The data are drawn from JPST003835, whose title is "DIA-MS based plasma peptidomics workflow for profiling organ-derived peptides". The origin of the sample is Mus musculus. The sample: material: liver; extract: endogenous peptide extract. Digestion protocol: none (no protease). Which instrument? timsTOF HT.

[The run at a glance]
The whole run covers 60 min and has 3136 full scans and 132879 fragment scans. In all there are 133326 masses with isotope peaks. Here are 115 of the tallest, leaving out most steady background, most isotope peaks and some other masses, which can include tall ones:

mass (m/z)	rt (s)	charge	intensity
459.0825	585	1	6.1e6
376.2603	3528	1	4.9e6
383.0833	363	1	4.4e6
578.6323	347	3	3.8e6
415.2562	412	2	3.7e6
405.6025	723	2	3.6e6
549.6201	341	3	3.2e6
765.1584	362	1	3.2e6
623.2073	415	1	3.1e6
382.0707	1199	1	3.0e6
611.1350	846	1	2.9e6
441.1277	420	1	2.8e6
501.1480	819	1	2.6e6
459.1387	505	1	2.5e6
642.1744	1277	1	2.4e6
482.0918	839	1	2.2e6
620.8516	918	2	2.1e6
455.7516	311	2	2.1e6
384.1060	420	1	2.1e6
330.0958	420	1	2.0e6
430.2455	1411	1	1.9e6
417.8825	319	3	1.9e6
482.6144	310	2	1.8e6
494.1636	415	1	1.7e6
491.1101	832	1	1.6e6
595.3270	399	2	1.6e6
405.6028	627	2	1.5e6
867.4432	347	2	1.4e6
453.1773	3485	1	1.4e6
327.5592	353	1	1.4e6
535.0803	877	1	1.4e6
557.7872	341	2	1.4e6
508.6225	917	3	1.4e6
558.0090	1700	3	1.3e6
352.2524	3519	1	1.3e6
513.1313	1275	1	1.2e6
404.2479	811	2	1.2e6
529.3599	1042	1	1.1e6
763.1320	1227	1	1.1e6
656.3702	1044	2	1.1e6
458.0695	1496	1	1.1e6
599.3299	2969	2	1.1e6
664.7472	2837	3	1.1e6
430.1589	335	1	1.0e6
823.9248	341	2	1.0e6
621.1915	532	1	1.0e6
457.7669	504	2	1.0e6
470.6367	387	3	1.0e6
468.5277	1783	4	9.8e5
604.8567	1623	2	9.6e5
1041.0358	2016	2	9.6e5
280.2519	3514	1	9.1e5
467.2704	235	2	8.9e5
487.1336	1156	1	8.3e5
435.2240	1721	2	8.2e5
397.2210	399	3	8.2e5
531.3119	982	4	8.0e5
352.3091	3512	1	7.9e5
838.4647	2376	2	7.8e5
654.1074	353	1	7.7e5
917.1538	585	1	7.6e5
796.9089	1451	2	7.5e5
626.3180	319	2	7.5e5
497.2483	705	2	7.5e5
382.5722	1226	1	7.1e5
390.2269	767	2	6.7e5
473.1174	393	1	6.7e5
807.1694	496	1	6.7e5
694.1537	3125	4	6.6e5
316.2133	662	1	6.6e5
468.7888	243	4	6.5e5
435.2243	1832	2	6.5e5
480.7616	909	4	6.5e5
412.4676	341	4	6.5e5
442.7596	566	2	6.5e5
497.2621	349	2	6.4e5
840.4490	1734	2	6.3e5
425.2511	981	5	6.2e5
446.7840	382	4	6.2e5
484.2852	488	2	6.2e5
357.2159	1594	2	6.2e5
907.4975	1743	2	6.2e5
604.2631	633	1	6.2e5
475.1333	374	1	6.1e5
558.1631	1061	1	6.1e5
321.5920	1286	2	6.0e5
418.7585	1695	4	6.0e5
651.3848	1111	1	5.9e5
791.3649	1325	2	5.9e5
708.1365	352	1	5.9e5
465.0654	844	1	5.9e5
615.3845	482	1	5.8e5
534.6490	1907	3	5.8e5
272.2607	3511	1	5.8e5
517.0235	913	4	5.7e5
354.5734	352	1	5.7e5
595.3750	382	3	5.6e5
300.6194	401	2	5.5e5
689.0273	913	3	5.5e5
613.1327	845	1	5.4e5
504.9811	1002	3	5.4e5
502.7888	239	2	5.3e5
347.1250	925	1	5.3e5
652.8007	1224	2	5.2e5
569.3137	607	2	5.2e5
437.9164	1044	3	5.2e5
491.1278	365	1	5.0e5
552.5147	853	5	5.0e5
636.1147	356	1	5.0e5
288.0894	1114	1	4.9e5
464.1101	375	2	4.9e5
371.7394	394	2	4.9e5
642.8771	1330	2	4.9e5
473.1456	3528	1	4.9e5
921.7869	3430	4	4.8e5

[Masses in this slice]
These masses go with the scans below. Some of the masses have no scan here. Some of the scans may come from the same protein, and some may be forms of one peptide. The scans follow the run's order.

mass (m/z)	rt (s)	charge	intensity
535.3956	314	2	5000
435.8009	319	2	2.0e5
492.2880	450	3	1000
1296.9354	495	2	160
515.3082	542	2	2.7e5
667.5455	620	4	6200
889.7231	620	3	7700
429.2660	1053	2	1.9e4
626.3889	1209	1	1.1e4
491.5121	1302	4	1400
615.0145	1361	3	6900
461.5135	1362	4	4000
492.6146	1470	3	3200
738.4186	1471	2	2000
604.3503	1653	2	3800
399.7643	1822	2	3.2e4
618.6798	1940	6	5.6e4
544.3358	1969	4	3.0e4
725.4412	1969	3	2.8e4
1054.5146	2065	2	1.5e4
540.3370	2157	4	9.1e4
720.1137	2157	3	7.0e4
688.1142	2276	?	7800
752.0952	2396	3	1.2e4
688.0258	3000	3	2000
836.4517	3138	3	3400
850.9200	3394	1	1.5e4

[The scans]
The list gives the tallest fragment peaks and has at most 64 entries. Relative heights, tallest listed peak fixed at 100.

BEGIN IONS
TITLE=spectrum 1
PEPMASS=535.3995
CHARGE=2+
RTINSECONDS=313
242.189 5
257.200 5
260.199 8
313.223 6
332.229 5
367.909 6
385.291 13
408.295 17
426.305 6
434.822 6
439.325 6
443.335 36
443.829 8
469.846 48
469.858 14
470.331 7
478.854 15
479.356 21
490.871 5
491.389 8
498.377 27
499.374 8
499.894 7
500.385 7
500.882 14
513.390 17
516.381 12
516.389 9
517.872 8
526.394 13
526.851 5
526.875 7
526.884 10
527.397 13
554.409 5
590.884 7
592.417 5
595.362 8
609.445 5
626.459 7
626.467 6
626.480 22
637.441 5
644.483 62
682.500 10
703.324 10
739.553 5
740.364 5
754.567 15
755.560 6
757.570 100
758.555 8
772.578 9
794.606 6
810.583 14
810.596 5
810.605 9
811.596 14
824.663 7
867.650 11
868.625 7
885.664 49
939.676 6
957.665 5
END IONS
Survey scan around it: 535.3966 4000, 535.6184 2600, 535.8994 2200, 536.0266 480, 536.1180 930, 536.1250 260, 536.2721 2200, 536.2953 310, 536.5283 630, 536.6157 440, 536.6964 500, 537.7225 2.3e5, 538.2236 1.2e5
Peak labels:
757.57  y6+
644.48  y5+
885.66  y7+
469.85  b8++
443.34  y7++
498.38  y4-H2O+
513.39  internal KKKK
408.30  b4-H2O+
385.29  internal KKK
526.39  precursor-H2O++
526.88  precursor-NH3++
682.50  b6+
516.39  y4+
260.20  y2+
313.22  b3+
434.82  y7-NH3++
426.31  b4+
257.20  internal KK
242.19  y2-H2O+
554.41  b5+
810.60  b7+
Best match: ALKLKKKKI
How sure: strong, 90%

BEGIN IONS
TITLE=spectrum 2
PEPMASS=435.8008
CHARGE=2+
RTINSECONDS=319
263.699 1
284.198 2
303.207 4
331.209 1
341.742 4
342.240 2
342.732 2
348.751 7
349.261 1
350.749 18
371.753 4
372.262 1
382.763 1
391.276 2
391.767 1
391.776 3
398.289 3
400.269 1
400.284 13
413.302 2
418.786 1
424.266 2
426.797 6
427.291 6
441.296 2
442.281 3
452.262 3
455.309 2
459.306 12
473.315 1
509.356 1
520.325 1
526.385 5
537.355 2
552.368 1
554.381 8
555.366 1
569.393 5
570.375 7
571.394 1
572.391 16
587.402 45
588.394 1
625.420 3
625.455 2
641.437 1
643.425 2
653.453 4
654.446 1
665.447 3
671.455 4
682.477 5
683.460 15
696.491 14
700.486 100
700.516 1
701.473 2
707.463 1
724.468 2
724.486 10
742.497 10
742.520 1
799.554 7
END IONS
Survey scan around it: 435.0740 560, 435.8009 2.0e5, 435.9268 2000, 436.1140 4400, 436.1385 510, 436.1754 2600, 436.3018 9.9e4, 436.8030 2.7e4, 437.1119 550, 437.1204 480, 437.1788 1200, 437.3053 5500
Peak labels:
700.49  y6+
587.40  y5+
350.75  y6++
683.46  y6-NH3+
696.49  a7+
400.28  y7++
459.31  y4+
724.49  b7+
570.38  y5-NH3+
799.55  y7+
426.80  precursor-H2O++
427.29  precursor-NH3++
303.21  y3+
442.28  y4-NH3+
398.29  internal LKR
625.42  b6+
441.30  y4-H2O+
455.31  internal LKRG
284.20  b3+
391.77  y7-NH3++
707.46  b7-NH3+
Best match: AVLKRGVK
How sure: very strong, 99%

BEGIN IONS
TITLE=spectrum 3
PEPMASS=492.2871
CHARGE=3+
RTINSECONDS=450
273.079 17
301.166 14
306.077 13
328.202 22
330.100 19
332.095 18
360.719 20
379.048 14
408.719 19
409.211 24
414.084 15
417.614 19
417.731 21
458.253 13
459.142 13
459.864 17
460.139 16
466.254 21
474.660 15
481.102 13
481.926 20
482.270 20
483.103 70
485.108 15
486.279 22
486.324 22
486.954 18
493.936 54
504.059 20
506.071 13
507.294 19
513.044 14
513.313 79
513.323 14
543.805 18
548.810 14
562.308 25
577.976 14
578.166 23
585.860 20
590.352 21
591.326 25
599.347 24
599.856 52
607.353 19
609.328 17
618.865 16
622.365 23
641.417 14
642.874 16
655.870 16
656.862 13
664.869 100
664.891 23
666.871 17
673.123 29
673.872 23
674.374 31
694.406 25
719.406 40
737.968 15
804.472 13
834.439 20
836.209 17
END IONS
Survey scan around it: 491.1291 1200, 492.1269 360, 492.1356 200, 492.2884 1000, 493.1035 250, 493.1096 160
Peak labels:
664.87  b12++
513.31  b5+
719.41  y6+
591.33  y5+
694.41  y12++
409.21  y7-NH3++
599.35  b11++
486.28  precursor-H2O+++
417.73  y7++
590.35  b11-H2O++
834.44  y7+
408.72  y7-H2O++
507.29  b9++
655.87  b12-H2O++
301.17  b3+
641.42  b6+
Best match: SGRLVKDKEALMK
How sure: very strong, 99%

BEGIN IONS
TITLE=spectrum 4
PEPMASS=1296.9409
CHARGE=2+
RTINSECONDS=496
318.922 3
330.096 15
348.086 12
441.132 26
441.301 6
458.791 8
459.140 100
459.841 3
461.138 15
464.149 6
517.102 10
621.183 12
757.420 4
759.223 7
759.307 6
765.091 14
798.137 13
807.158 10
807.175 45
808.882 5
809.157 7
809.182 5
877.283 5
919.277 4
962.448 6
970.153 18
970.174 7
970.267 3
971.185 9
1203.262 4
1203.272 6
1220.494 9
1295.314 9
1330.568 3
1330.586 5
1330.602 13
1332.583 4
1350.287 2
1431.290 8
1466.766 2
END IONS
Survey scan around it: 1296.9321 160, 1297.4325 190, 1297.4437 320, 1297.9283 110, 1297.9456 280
Peak labels: none
Best match: none found

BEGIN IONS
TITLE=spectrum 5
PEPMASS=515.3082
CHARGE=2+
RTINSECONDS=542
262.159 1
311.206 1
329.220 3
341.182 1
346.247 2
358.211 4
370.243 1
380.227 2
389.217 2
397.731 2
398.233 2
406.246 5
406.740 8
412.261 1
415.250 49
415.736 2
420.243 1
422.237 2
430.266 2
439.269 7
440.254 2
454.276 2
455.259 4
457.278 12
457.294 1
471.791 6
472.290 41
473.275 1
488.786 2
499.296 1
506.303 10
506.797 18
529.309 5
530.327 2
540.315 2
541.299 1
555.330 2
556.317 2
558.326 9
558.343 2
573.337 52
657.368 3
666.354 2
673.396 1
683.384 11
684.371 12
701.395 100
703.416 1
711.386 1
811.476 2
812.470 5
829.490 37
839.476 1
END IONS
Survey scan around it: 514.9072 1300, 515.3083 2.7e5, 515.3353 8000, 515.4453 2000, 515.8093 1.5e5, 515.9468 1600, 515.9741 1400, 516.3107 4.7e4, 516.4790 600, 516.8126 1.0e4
Peak labels:
701.40  y6+
573.34  y5+
415.25  y7++
472.29  y4+
829.49  y7+
506.80  precursor-NH3++
457.28  b4+
684.37  y6-NH3+
683.38  y6-H2O+
506.30  precursor-H2O++
558.33  b5+
406.74  y7-NH3++
439.27  b4-H2O+
471.79  y8++
812.47  y7-NH3+
406.25  y7-H2O++
455.26  y4-NH3+
358.21  y3-NH3+
329.22  b3+
555.33  y5-H2O+
440.25  b4-NH3+
811.48  y7-H2O+
530.33  a5+
540.32  b5-H2O+
454.28  y4-H2O+
541.30  b5-NH3+
311.21  b3-H2O+
370.24  internal LKQ
Best match: SLKQTPLSR
How sure: very strong, 99%

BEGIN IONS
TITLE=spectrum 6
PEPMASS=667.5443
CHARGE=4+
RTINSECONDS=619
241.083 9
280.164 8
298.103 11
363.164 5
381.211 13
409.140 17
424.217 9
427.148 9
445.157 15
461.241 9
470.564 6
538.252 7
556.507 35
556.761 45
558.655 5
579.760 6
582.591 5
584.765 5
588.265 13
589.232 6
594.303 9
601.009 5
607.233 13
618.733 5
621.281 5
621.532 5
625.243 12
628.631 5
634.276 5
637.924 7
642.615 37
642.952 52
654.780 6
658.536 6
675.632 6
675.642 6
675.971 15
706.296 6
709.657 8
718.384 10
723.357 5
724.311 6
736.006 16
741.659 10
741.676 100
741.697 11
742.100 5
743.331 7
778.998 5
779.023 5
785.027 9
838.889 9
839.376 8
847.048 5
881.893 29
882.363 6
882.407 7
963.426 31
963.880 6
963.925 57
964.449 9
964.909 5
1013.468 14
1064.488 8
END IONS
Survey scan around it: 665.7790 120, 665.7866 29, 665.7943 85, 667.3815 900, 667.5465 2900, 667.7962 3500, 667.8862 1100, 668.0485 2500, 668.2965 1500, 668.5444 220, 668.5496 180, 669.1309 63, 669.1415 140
Peak labels:
741.68  y19+++
963.93  y16++ 13C
642.95  y16+++ 13C
642.62  y16+++
963.43  y16++
881.89  y15++
445.16  b4+
588.27  y15+++
625.24  b6-H2O+
298.10  b3-H2O+
718.38  y6+
424.22  y7++
427.15  b4-H2O+
594.30  y10++
461.24  internal PTVY
675.64  y17+++
724.31  b7-H2O+
723.36  y12++
Best match: EGEEPTVYSDDEEPKDETARKNE
How sure: strong, 90%

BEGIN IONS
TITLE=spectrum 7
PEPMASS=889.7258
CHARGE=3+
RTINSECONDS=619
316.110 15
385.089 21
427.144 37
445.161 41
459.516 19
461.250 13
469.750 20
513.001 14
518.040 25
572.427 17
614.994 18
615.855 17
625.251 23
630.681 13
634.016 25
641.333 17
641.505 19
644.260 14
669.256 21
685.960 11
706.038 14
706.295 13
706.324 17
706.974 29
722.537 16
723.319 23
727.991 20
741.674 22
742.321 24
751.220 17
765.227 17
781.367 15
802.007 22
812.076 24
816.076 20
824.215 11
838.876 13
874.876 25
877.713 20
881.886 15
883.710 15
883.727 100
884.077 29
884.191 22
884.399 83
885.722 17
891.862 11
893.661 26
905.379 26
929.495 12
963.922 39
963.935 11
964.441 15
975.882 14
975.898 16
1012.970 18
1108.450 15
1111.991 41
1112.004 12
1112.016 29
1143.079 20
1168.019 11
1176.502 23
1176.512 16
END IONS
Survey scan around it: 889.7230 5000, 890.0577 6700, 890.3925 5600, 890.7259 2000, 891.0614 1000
Peak labels:
883.73  precursor-H2O+++
445.16  b4+
427.14  b4-H2O+
905.38  b8+
742.32  b7+
625.25  b6-H2O+
1012.97  y17++
1176.51  y20++
316.11  b3+
881.89  y15++
1112.00  y19++
1168.02  y20-NH3++
Best match: EGEEPTVYSDDEEPKDETARKNE
How sure: weak, 60%

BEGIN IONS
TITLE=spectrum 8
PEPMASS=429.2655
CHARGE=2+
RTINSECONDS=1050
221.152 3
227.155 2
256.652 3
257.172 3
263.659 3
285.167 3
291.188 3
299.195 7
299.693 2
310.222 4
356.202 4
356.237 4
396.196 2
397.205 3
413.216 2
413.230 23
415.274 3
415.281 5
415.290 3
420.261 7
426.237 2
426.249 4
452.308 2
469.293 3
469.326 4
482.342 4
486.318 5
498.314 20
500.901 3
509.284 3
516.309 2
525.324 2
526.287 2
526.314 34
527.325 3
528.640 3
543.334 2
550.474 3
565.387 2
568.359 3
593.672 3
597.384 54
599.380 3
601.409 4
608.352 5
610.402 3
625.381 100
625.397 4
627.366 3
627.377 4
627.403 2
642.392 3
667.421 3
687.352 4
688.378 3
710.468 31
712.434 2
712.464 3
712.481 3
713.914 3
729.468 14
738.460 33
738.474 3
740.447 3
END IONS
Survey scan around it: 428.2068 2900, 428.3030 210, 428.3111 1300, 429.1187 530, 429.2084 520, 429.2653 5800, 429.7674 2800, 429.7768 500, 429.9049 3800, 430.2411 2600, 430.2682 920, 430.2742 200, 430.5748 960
Peak labels:
625.38  b6+
597.38  a6+
526.31  b5+
710.47  a7+
413.23  b4+
729.47  y6+
420.26  precursor-H2O++
608.35  b6-NH3+
601.41  y5+
509.28  b5-NH3+
263.66  b5++
285.17  internal QR
469.29  internal AQRL
738.47  b7+
712.43  y6-NH3+
Best match: GAQRLVLT
How sure: very strong, 99%

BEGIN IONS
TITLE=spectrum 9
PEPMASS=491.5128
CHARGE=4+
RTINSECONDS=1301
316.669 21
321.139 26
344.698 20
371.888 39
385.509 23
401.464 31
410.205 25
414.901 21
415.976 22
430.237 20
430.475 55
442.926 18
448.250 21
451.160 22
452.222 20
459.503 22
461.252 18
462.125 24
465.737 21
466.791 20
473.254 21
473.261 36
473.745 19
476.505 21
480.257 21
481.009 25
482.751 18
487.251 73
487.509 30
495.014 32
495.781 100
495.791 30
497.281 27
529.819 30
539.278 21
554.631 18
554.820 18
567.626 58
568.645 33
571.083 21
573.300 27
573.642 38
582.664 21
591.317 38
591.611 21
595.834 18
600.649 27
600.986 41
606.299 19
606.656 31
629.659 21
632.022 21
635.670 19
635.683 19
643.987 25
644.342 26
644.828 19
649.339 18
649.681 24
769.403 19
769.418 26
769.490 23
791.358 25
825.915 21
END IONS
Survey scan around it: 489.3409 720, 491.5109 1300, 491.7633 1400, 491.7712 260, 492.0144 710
Peak labels:
495.78  y8++
487.25  b8++
573.30  b14+++
644.34  y11++
825.92  y14++
414.90  b10+++
430.24  y7-H2O++
Best match: RRDFTPAELRRFDGVQ
How sure: strong, 90%

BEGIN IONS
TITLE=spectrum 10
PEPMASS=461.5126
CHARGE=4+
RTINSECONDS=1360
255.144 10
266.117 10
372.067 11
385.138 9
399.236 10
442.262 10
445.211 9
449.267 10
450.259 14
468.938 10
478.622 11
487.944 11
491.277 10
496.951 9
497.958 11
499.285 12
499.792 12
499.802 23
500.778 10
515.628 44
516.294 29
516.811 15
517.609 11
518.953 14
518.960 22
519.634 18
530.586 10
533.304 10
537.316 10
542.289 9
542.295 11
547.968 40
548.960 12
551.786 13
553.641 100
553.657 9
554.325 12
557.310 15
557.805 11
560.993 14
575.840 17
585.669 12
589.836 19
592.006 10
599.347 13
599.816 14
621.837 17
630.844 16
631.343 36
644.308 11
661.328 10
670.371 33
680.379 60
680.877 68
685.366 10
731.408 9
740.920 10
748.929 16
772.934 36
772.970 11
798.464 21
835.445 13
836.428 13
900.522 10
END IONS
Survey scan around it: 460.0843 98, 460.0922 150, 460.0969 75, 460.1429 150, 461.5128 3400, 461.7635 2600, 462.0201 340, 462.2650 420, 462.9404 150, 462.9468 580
Peak labels:
553.64  y14+++
680.88  y11++ 13C
680.38  y11++
515.63  y13+++
772.93  y13++
670.37  y5+
798.46  y6+
621.84  y10-H2O++
630.84  y10++
557.31  y9++
450.26  y7++
499.79  y8++
491.28  y8-NH3++
399.24  internal NGKV
Best match: AINGKVFDVTKGRKFY
How sure: very strong, 99%

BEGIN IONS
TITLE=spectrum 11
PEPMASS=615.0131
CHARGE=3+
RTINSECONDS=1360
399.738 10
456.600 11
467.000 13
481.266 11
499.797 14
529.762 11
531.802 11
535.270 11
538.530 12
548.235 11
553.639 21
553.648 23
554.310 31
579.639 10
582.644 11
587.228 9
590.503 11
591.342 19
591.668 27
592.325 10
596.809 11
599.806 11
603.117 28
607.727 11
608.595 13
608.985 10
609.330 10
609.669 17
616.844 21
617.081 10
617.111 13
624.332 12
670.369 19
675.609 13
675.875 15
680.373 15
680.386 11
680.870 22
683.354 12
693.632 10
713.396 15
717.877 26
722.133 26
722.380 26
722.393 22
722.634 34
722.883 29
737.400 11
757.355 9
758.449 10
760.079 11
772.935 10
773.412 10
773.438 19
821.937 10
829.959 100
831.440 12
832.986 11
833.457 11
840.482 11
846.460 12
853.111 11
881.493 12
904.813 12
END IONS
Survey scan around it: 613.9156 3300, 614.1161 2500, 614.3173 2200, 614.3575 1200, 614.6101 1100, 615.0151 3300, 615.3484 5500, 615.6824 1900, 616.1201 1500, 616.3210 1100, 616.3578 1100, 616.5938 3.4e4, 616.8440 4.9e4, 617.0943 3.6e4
The same neutral mass as scan 10, in a different charge state and at about the same time. The peaks in common include scan 10's y5+, y8++, y11++, y13++ and y14+++.
Peak labels:
829.96  y14++
680.87  y11++ 13C
553.64  y14+++
670.37  y5+
609.67  precursor-NH3+++ 13C
680.37  y11++
713.40  b7-NH3+
499.80  y8++
881.49  y7-H2O+
399.74  y6++
772.94  y13++
609.33  precursor-NH3+++
Best match: AINGKVFDVTKGRKFY
How sure: strong, 90%

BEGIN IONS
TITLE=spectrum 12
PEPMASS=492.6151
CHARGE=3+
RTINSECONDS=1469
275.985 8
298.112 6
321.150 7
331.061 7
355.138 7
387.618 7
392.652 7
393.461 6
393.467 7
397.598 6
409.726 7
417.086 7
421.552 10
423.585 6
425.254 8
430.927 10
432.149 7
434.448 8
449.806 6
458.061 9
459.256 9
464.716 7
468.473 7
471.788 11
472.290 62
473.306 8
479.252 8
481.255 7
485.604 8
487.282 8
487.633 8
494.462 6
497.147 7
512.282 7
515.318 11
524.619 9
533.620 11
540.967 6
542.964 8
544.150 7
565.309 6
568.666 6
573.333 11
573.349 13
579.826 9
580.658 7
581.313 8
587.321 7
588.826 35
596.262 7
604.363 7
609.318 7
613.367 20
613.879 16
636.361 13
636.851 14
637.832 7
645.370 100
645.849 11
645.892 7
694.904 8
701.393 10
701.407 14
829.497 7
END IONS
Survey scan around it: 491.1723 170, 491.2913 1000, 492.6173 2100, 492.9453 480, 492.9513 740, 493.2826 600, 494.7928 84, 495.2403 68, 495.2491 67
Against scan 5, this peptide measures about 446.22 Da heavier. Recurring here: that scan's y4+, y5+, y6+, y7+ and y8++.
Peak labels:
645.37  y11++
472.29  y4+
588.83  y10++
613.37  y11-CH4SO++
636.85  y11-NH3++
636.36  y11-H2O++
573.33  y5+
471.79  y8++
701.39  y6+
579.83  y10-H2O++
694.90  y12++
829.50  y7+
Best match: SVLM(+15.99)SLKQTPLSR
How sure: very strong, 99%

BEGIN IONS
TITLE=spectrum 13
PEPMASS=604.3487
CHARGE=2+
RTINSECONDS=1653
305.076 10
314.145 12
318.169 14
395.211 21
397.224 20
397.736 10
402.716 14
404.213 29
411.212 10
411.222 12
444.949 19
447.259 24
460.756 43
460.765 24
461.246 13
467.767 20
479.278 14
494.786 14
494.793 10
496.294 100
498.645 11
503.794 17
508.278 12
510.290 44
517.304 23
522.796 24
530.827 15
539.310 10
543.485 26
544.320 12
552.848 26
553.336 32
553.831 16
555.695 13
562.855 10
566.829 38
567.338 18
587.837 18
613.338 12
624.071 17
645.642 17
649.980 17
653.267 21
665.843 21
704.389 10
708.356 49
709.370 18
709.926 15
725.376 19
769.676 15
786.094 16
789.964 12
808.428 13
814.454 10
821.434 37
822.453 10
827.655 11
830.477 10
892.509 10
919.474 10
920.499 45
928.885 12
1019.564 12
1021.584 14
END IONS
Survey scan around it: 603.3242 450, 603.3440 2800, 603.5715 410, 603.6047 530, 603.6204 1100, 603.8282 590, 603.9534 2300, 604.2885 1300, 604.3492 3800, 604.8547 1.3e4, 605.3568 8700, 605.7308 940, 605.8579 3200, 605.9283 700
Peak labels:
708.36  b5+
920.50  b7+
510.29  b8++
460.76  b7++
566.83  b9++
821.43  b6+
1019.56  b8+
411.22  b6++
892.51  a7+
Best match: MREYKLVVLG
How sure: moderate, 75%

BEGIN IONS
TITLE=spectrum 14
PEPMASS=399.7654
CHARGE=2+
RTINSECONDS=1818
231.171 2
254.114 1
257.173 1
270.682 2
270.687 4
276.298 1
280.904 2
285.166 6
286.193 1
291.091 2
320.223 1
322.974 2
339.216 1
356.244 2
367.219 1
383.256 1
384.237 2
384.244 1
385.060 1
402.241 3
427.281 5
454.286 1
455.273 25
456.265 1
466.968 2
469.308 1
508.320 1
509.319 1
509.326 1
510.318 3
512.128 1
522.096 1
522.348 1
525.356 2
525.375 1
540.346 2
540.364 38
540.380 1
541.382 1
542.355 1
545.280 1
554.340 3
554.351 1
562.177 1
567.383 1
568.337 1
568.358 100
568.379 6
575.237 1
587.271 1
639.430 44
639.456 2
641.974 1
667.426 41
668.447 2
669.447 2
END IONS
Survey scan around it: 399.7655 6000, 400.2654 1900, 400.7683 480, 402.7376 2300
Peak labels:
568.36  b6+
639.43  a7+
667.43  b7+
540.36  a6+
455.27  b5+
285.17  b3+
427.28  a5+
231.17  y2+
384.24  b4+
257.17  a3+
Best match: GARVALVL
How sure: moderate, 80%

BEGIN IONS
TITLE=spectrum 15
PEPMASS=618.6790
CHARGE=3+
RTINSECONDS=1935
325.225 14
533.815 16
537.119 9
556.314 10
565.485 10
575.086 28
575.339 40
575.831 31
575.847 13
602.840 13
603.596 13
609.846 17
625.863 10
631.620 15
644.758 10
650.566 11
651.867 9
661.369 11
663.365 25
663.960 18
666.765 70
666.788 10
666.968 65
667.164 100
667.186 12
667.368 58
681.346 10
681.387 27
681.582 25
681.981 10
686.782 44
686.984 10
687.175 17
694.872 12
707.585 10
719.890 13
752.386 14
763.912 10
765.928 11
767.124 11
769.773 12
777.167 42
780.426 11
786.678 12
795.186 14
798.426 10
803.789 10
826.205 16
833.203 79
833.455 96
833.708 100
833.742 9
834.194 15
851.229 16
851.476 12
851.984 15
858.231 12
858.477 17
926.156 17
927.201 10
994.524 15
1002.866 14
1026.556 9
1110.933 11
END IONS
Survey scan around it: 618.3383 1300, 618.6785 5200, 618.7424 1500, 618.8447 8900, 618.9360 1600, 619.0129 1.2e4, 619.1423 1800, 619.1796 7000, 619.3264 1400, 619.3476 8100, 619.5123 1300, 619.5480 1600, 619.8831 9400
Peak labels: none
Best match: no confident match

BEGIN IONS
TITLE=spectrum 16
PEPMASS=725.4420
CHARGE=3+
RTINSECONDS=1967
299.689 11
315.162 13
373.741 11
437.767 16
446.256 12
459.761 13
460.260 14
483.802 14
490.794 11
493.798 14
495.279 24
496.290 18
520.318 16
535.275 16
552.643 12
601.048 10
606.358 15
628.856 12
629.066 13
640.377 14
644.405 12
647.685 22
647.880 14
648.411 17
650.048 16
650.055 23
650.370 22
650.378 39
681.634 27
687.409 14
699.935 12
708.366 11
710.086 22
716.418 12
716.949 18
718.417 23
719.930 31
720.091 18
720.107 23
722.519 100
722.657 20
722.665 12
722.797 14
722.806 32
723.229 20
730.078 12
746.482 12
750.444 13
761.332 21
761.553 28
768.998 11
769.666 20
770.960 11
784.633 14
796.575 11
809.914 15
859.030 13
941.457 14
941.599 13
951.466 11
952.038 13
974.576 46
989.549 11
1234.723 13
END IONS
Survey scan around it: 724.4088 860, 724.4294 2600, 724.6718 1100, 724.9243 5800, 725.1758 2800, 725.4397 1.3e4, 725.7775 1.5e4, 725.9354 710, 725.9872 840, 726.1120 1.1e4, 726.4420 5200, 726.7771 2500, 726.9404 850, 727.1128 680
Peak labels:
974.58  y19++
650.06  y19+++
648.41  b6+
520.32  y4+
941.60  y8+
Best match: LIPAPRGTGIVSAPVPKKLLM(+15.99)
How sure: weak, 60%

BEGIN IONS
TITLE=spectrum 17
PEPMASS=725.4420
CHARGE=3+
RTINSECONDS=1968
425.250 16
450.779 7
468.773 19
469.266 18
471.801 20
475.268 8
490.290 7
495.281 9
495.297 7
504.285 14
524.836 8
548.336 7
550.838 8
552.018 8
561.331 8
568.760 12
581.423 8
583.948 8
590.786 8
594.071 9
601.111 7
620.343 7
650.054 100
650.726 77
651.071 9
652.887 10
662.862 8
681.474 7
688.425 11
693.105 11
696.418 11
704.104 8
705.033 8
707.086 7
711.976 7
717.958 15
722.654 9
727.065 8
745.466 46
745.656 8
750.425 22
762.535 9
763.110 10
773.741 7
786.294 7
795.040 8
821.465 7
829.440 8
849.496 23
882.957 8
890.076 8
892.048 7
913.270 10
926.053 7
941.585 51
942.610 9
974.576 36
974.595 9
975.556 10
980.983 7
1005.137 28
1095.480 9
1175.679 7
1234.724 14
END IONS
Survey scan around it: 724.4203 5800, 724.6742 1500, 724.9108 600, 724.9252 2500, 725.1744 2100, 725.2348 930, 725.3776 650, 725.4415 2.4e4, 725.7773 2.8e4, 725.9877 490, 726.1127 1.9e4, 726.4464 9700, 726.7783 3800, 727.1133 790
Peak labels:
650.05  y19+++
941.59  y8+
745.47  y6+
974.58  y19++
1005.14  b20++
926.05  y18++
892.05  b18++
Best match: LIPAPRGTGIVSAPVPKKLLM(+15.99)
How sure: strong, 90%

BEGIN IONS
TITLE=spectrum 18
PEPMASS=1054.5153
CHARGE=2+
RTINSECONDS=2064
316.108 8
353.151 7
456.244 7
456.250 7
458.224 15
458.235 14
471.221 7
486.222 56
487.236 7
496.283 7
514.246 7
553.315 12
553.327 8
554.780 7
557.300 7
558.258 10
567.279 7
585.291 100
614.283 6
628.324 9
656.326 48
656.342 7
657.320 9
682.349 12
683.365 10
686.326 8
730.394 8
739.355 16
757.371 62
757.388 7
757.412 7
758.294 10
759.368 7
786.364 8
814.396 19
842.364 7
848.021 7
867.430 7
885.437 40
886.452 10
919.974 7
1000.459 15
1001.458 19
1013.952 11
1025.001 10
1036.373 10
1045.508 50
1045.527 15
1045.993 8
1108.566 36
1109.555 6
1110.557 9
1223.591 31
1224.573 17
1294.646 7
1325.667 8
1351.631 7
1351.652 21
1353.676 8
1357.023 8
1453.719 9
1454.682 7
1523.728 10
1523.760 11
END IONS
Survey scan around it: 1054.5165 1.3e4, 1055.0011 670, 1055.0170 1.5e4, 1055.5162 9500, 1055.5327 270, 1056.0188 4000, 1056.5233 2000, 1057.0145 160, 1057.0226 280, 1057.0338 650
Peak labels:
585.29  b6+
757.37  b8+
486.22  b5+
1045.51  precursor-H2O++
656.33  b7+
885.44  b10+
1108.57  y11+
1223.59  y12+
1351.65  y14+
814.40  b9+
739.36  b8-H2O+
458.22  a5+
1000.46  b11+
682.35  y7+
553.32  y6+
1523.73  y16+
1045.99  precursor-NH3++
554.78  y11++
496.28  y5+
567.28  b6-H2O+
1294.65  y13+
867.43  b10-H2O+
Best match: AAEDVVATGADPSELEGGGLLH
How sure: strong, 90%

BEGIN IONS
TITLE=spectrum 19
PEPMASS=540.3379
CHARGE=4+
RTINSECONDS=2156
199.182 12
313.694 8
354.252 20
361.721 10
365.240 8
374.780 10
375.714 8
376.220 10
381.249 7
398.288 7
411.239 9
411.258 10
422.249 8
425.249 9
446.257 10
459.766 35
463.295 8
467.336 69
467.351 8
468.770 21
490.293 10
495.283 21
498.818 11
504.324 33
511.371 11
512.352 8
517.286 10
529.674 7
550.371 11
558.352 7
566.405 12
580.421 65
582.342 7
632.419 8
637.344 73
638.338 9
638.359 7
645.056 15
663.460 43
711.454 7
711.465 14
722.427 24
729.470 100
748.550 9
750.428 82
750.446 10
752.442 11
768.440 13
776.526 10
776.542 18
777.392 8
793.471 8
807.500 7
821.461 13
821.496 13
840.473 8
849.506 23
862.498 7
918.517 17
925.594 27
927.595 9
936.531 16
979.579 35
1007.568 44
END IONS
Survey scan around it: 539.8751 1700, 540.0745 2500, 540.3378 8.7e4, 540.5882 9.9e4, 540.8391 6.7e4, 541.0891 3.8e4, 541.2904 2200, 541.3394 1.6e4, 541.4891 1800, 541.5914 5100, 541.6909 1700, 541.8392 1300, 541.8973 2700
Peak labels:
729.47  y6+
504.32  y4+
925.59  y8+
199.18  a2+
498.82  y9++
463.30  y8++
365.24  y6++
632.42  y5+
Best match: LIPAPRGTGIVSAPVPKKLLM
How sure: strong, 90%

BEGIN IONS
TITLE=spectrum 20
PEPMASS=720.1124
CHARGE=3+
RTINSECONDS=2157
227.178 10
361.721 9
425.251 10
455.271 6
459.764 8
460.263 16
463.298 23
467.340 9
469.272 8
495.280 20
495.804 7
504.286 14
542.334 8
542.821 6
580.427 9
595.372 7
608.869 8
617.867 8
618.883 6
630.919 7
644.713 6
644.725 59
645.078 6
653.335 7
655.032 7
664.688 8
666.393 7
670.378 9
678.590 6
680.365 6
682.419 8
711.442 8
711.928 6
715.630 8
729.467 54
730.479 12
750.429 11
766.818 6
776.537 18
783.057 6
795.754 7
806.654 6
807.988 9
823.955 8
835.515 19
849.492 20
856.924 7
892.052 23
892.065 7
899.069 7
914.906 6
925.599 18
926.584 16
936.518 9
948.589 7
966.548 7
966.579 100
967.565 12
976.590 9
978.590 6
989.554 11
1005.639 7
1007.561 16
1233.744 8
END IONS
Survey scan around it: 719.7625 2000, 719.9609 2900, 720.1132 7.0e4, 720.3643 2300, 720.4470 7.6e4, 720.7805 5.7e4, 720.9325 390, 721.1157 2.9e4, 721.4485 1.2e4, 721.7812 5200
The same neutral mass as scan 19, in a different charge state and at about the same time. Shared peaks include scan 19's y6+, y8+ and y8++.
Peak labels:
966.58  y19++
644.73  y19+++
729.47  y6+
463.30  y8++
892.05  b18++
925.60  y8+
227.18  b2+
976.59  b10+
682.42  y20+++
542.33  y10++
1233.74  b13+
948.59  b19++
Best match: LIPAPRGTGIVSAPVPKKLLM
How sure: strong, 90%

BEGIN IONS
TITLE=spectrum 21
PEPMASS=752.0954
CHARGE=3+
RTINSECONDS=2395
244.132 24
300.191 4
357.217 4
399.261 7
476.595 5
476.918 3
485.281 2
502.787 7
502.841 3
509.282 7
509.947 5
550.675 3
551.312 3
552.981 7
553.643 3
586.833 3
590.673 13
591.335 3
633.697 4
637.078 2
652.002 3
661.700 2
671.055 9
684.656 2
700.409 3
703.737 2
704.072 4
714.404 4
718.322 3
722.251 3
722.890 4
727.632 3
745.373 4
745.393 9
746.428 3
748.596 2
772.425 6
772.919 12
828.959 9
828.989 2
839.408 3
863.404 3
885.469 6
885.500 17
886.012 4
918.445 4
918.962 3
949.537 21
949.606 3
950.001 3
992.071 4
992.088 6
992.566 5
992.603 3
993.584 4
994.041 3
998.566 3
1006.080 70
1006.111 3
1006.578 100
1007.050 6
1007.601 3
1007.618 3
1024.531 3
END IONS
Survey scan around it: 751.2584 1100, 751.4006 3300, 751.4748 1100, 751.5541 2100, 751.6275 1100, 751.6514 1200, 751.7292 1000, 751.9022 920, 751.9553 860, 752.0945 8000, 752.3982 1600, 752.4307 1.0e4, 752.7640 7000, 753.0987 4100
Peak labels:
1006.58  b18++ 13C
1006.08  b18++
244.13  y2+
949.54  b17++
885.50  b16++
671.06  y18+++
828.96  b15++
502.79  b8++
772.43  b14++
357.22  y3+
722.89  b13++
300.19  internal SVL
586.83  b10++
1007.60  y9-H2O+
746.43  precursor-NH3+++
551.31  b9++
485.28  y4+
Best match: RSRNITYLPAGQSVLLQLPQ
How sure: strong, 90%

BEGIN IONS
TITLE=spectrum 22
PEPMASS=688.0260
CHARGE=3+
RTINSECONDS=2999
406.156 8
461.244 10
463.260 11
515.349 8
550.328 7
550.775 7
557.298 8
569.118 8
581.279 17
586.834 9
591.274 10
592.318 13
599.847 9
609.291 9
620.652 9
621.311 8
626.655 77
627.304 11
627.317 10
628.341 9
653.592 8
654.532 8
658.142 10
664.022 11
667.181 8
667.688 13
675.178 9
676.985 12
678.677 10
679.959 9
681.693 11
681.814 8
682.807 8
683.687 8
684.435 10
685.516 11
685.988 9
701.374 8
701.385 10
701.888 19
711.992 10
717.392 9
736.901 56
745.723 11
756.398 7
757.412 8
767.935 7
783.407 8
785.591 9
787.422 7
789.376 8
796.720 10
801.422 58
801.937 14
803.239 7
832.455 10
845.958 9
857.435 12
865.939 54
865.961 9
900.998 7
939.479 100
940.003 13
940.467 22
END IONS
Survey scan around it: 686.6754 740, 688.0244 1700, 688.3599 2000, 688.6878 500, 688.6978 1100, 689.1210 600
Peak labels:
939.48  y16++
626.66  y16+++
801.42  y14++
736.90  y13++
865.94  y15++
857.44  y15-NH3++
461.24  b4+
586.83  y10++
701.37  y12++
515.35  y5+
Best match: ALFEEANDSWREVAALLK
How sure: strong, 90%

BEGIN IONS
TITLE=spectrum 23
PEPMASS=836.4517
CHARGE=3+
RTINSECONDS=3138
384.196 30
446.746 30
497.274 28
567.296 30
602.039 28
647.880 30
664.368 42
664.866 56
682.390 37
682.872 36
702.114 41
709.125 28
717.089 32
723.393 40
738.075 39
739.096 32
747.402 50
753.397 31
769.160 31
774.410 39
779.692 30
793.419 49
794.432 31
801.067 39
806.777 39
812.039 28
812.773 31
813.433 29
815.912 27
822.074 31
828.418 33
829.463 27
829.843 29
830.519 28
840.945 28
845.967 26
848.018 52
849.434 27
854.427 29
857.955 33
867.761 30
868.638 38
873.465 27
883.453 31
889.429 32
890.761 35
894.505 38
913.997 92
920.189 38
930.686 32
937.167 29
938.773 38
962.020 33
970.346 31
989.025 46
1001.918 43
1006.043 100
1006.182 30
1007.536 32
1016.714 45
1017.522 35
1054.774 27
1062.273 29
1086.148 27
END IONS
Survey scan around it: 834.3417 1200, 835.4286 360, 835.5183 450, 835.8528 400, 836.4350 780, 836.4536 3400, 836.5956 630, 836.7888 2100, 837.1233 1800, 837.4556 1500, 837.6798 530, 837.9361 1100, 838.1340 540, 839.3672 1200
Peak labels:
1006.04  y19++
914.00  y17++
747.40  y14++
793.42  y7+
664.37  y6+
723.39  b14++
962.02  y18-NH3++
812.77  y23+++
446.75  y8++
497.27  b5+
Best match: APSQLALFSVSDKTGLVEFARSLA
How sure: strong, 90%

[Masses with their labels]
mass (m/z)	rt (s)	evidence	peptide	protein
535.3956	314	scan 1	ALKLKKKKI	-
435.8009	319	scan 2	AVLKRGVK	Fasn
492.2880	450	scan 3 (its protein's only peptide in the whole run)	SGRLVKDKEALMK	Mybbp1a (rests on one peptide)
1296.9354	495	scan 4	unassigned	-
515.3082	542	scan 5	SLKQTPLSR	Cltb
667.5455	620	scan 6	EGEEPTVYSDDEEPKDETARKNE	Pgrmc1
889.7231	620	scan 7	EGEEPTVYSDDEEPKDETARKNE (uncertain)	Pgrmc1, if the peptide is right
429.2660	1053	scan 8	GAQRLVLT	Fasn
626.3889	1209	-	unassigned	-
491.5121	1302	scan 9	RRDFTPAELRRFDGVQ	Pgrmc1
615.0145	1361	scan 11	AINGKVFDVTKGRKFY	Pgrmc1
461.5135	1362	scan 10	AINGKVFDVTKGRKFY	Pgrmc1
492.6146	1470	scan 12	SVLM(+15.99)SLKQTPLSR	Cltb
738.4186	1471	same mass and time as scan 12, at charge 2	SVLM(+15.99)SLKQTPLSR	Cltb
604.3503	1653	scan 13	MREYKLVVLG (uncertain)	Rap1a (or a close relative), if the peptide is right
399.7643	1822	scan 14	GARVALVL (uncertain)	Gatd3, if the peptide is right
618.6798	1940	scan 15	unassigned	-
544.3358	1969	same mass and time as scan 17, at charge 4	LIPAPRGTGIVSAPVPKKLLM(+15.99)	Rps2
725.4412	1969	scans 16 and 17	LIPAPRGTGIVSAPVPKKLLM(+15.99)	Rps2
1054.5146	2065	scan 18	AAEDVVATGADPSELEGGGLLH	Pgrmc1
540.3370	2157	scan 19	LIPAPRGTGIVSAPVPKKLLM	Rps2
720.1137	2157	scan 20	LIPAPRGTGIVSAPVPKKLLM	Rps2
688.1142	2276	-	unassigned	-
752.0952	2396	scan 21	RSRNITYLPAGQSVLLQLPQ	Phb1
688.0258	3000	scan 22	ALFEEANDSWREVAALLK	Fasn
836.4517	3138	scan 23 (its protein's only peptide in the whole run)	APSQLALFSVSDKTGLVEFARSLA	Atic (rests on one peptide)
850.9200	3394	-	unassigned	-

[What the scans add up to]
- Scans 2, 8 and 22: 3 peptides of Fatty acid synthase (Fasn, P19096). These scans cover residues 769-776, 1791-1808 and 1901-1908 of its 2504 residues.
- Scans 5 and 12: 2 peptides of Clathrin light chain B (Cltb, Q6IRU5). These scans cover residues 217-229 of its 229 residues.
- Scans 6, 9, 10, 11 and 18: 4 peptides of Membrane-associated progesterone receptor component 1 (Pgrmc1, O55022). These scans cover residues 2-23, 70-85, 92-107 and 173-195 of its 195 residues. Scan 7 may belong here too.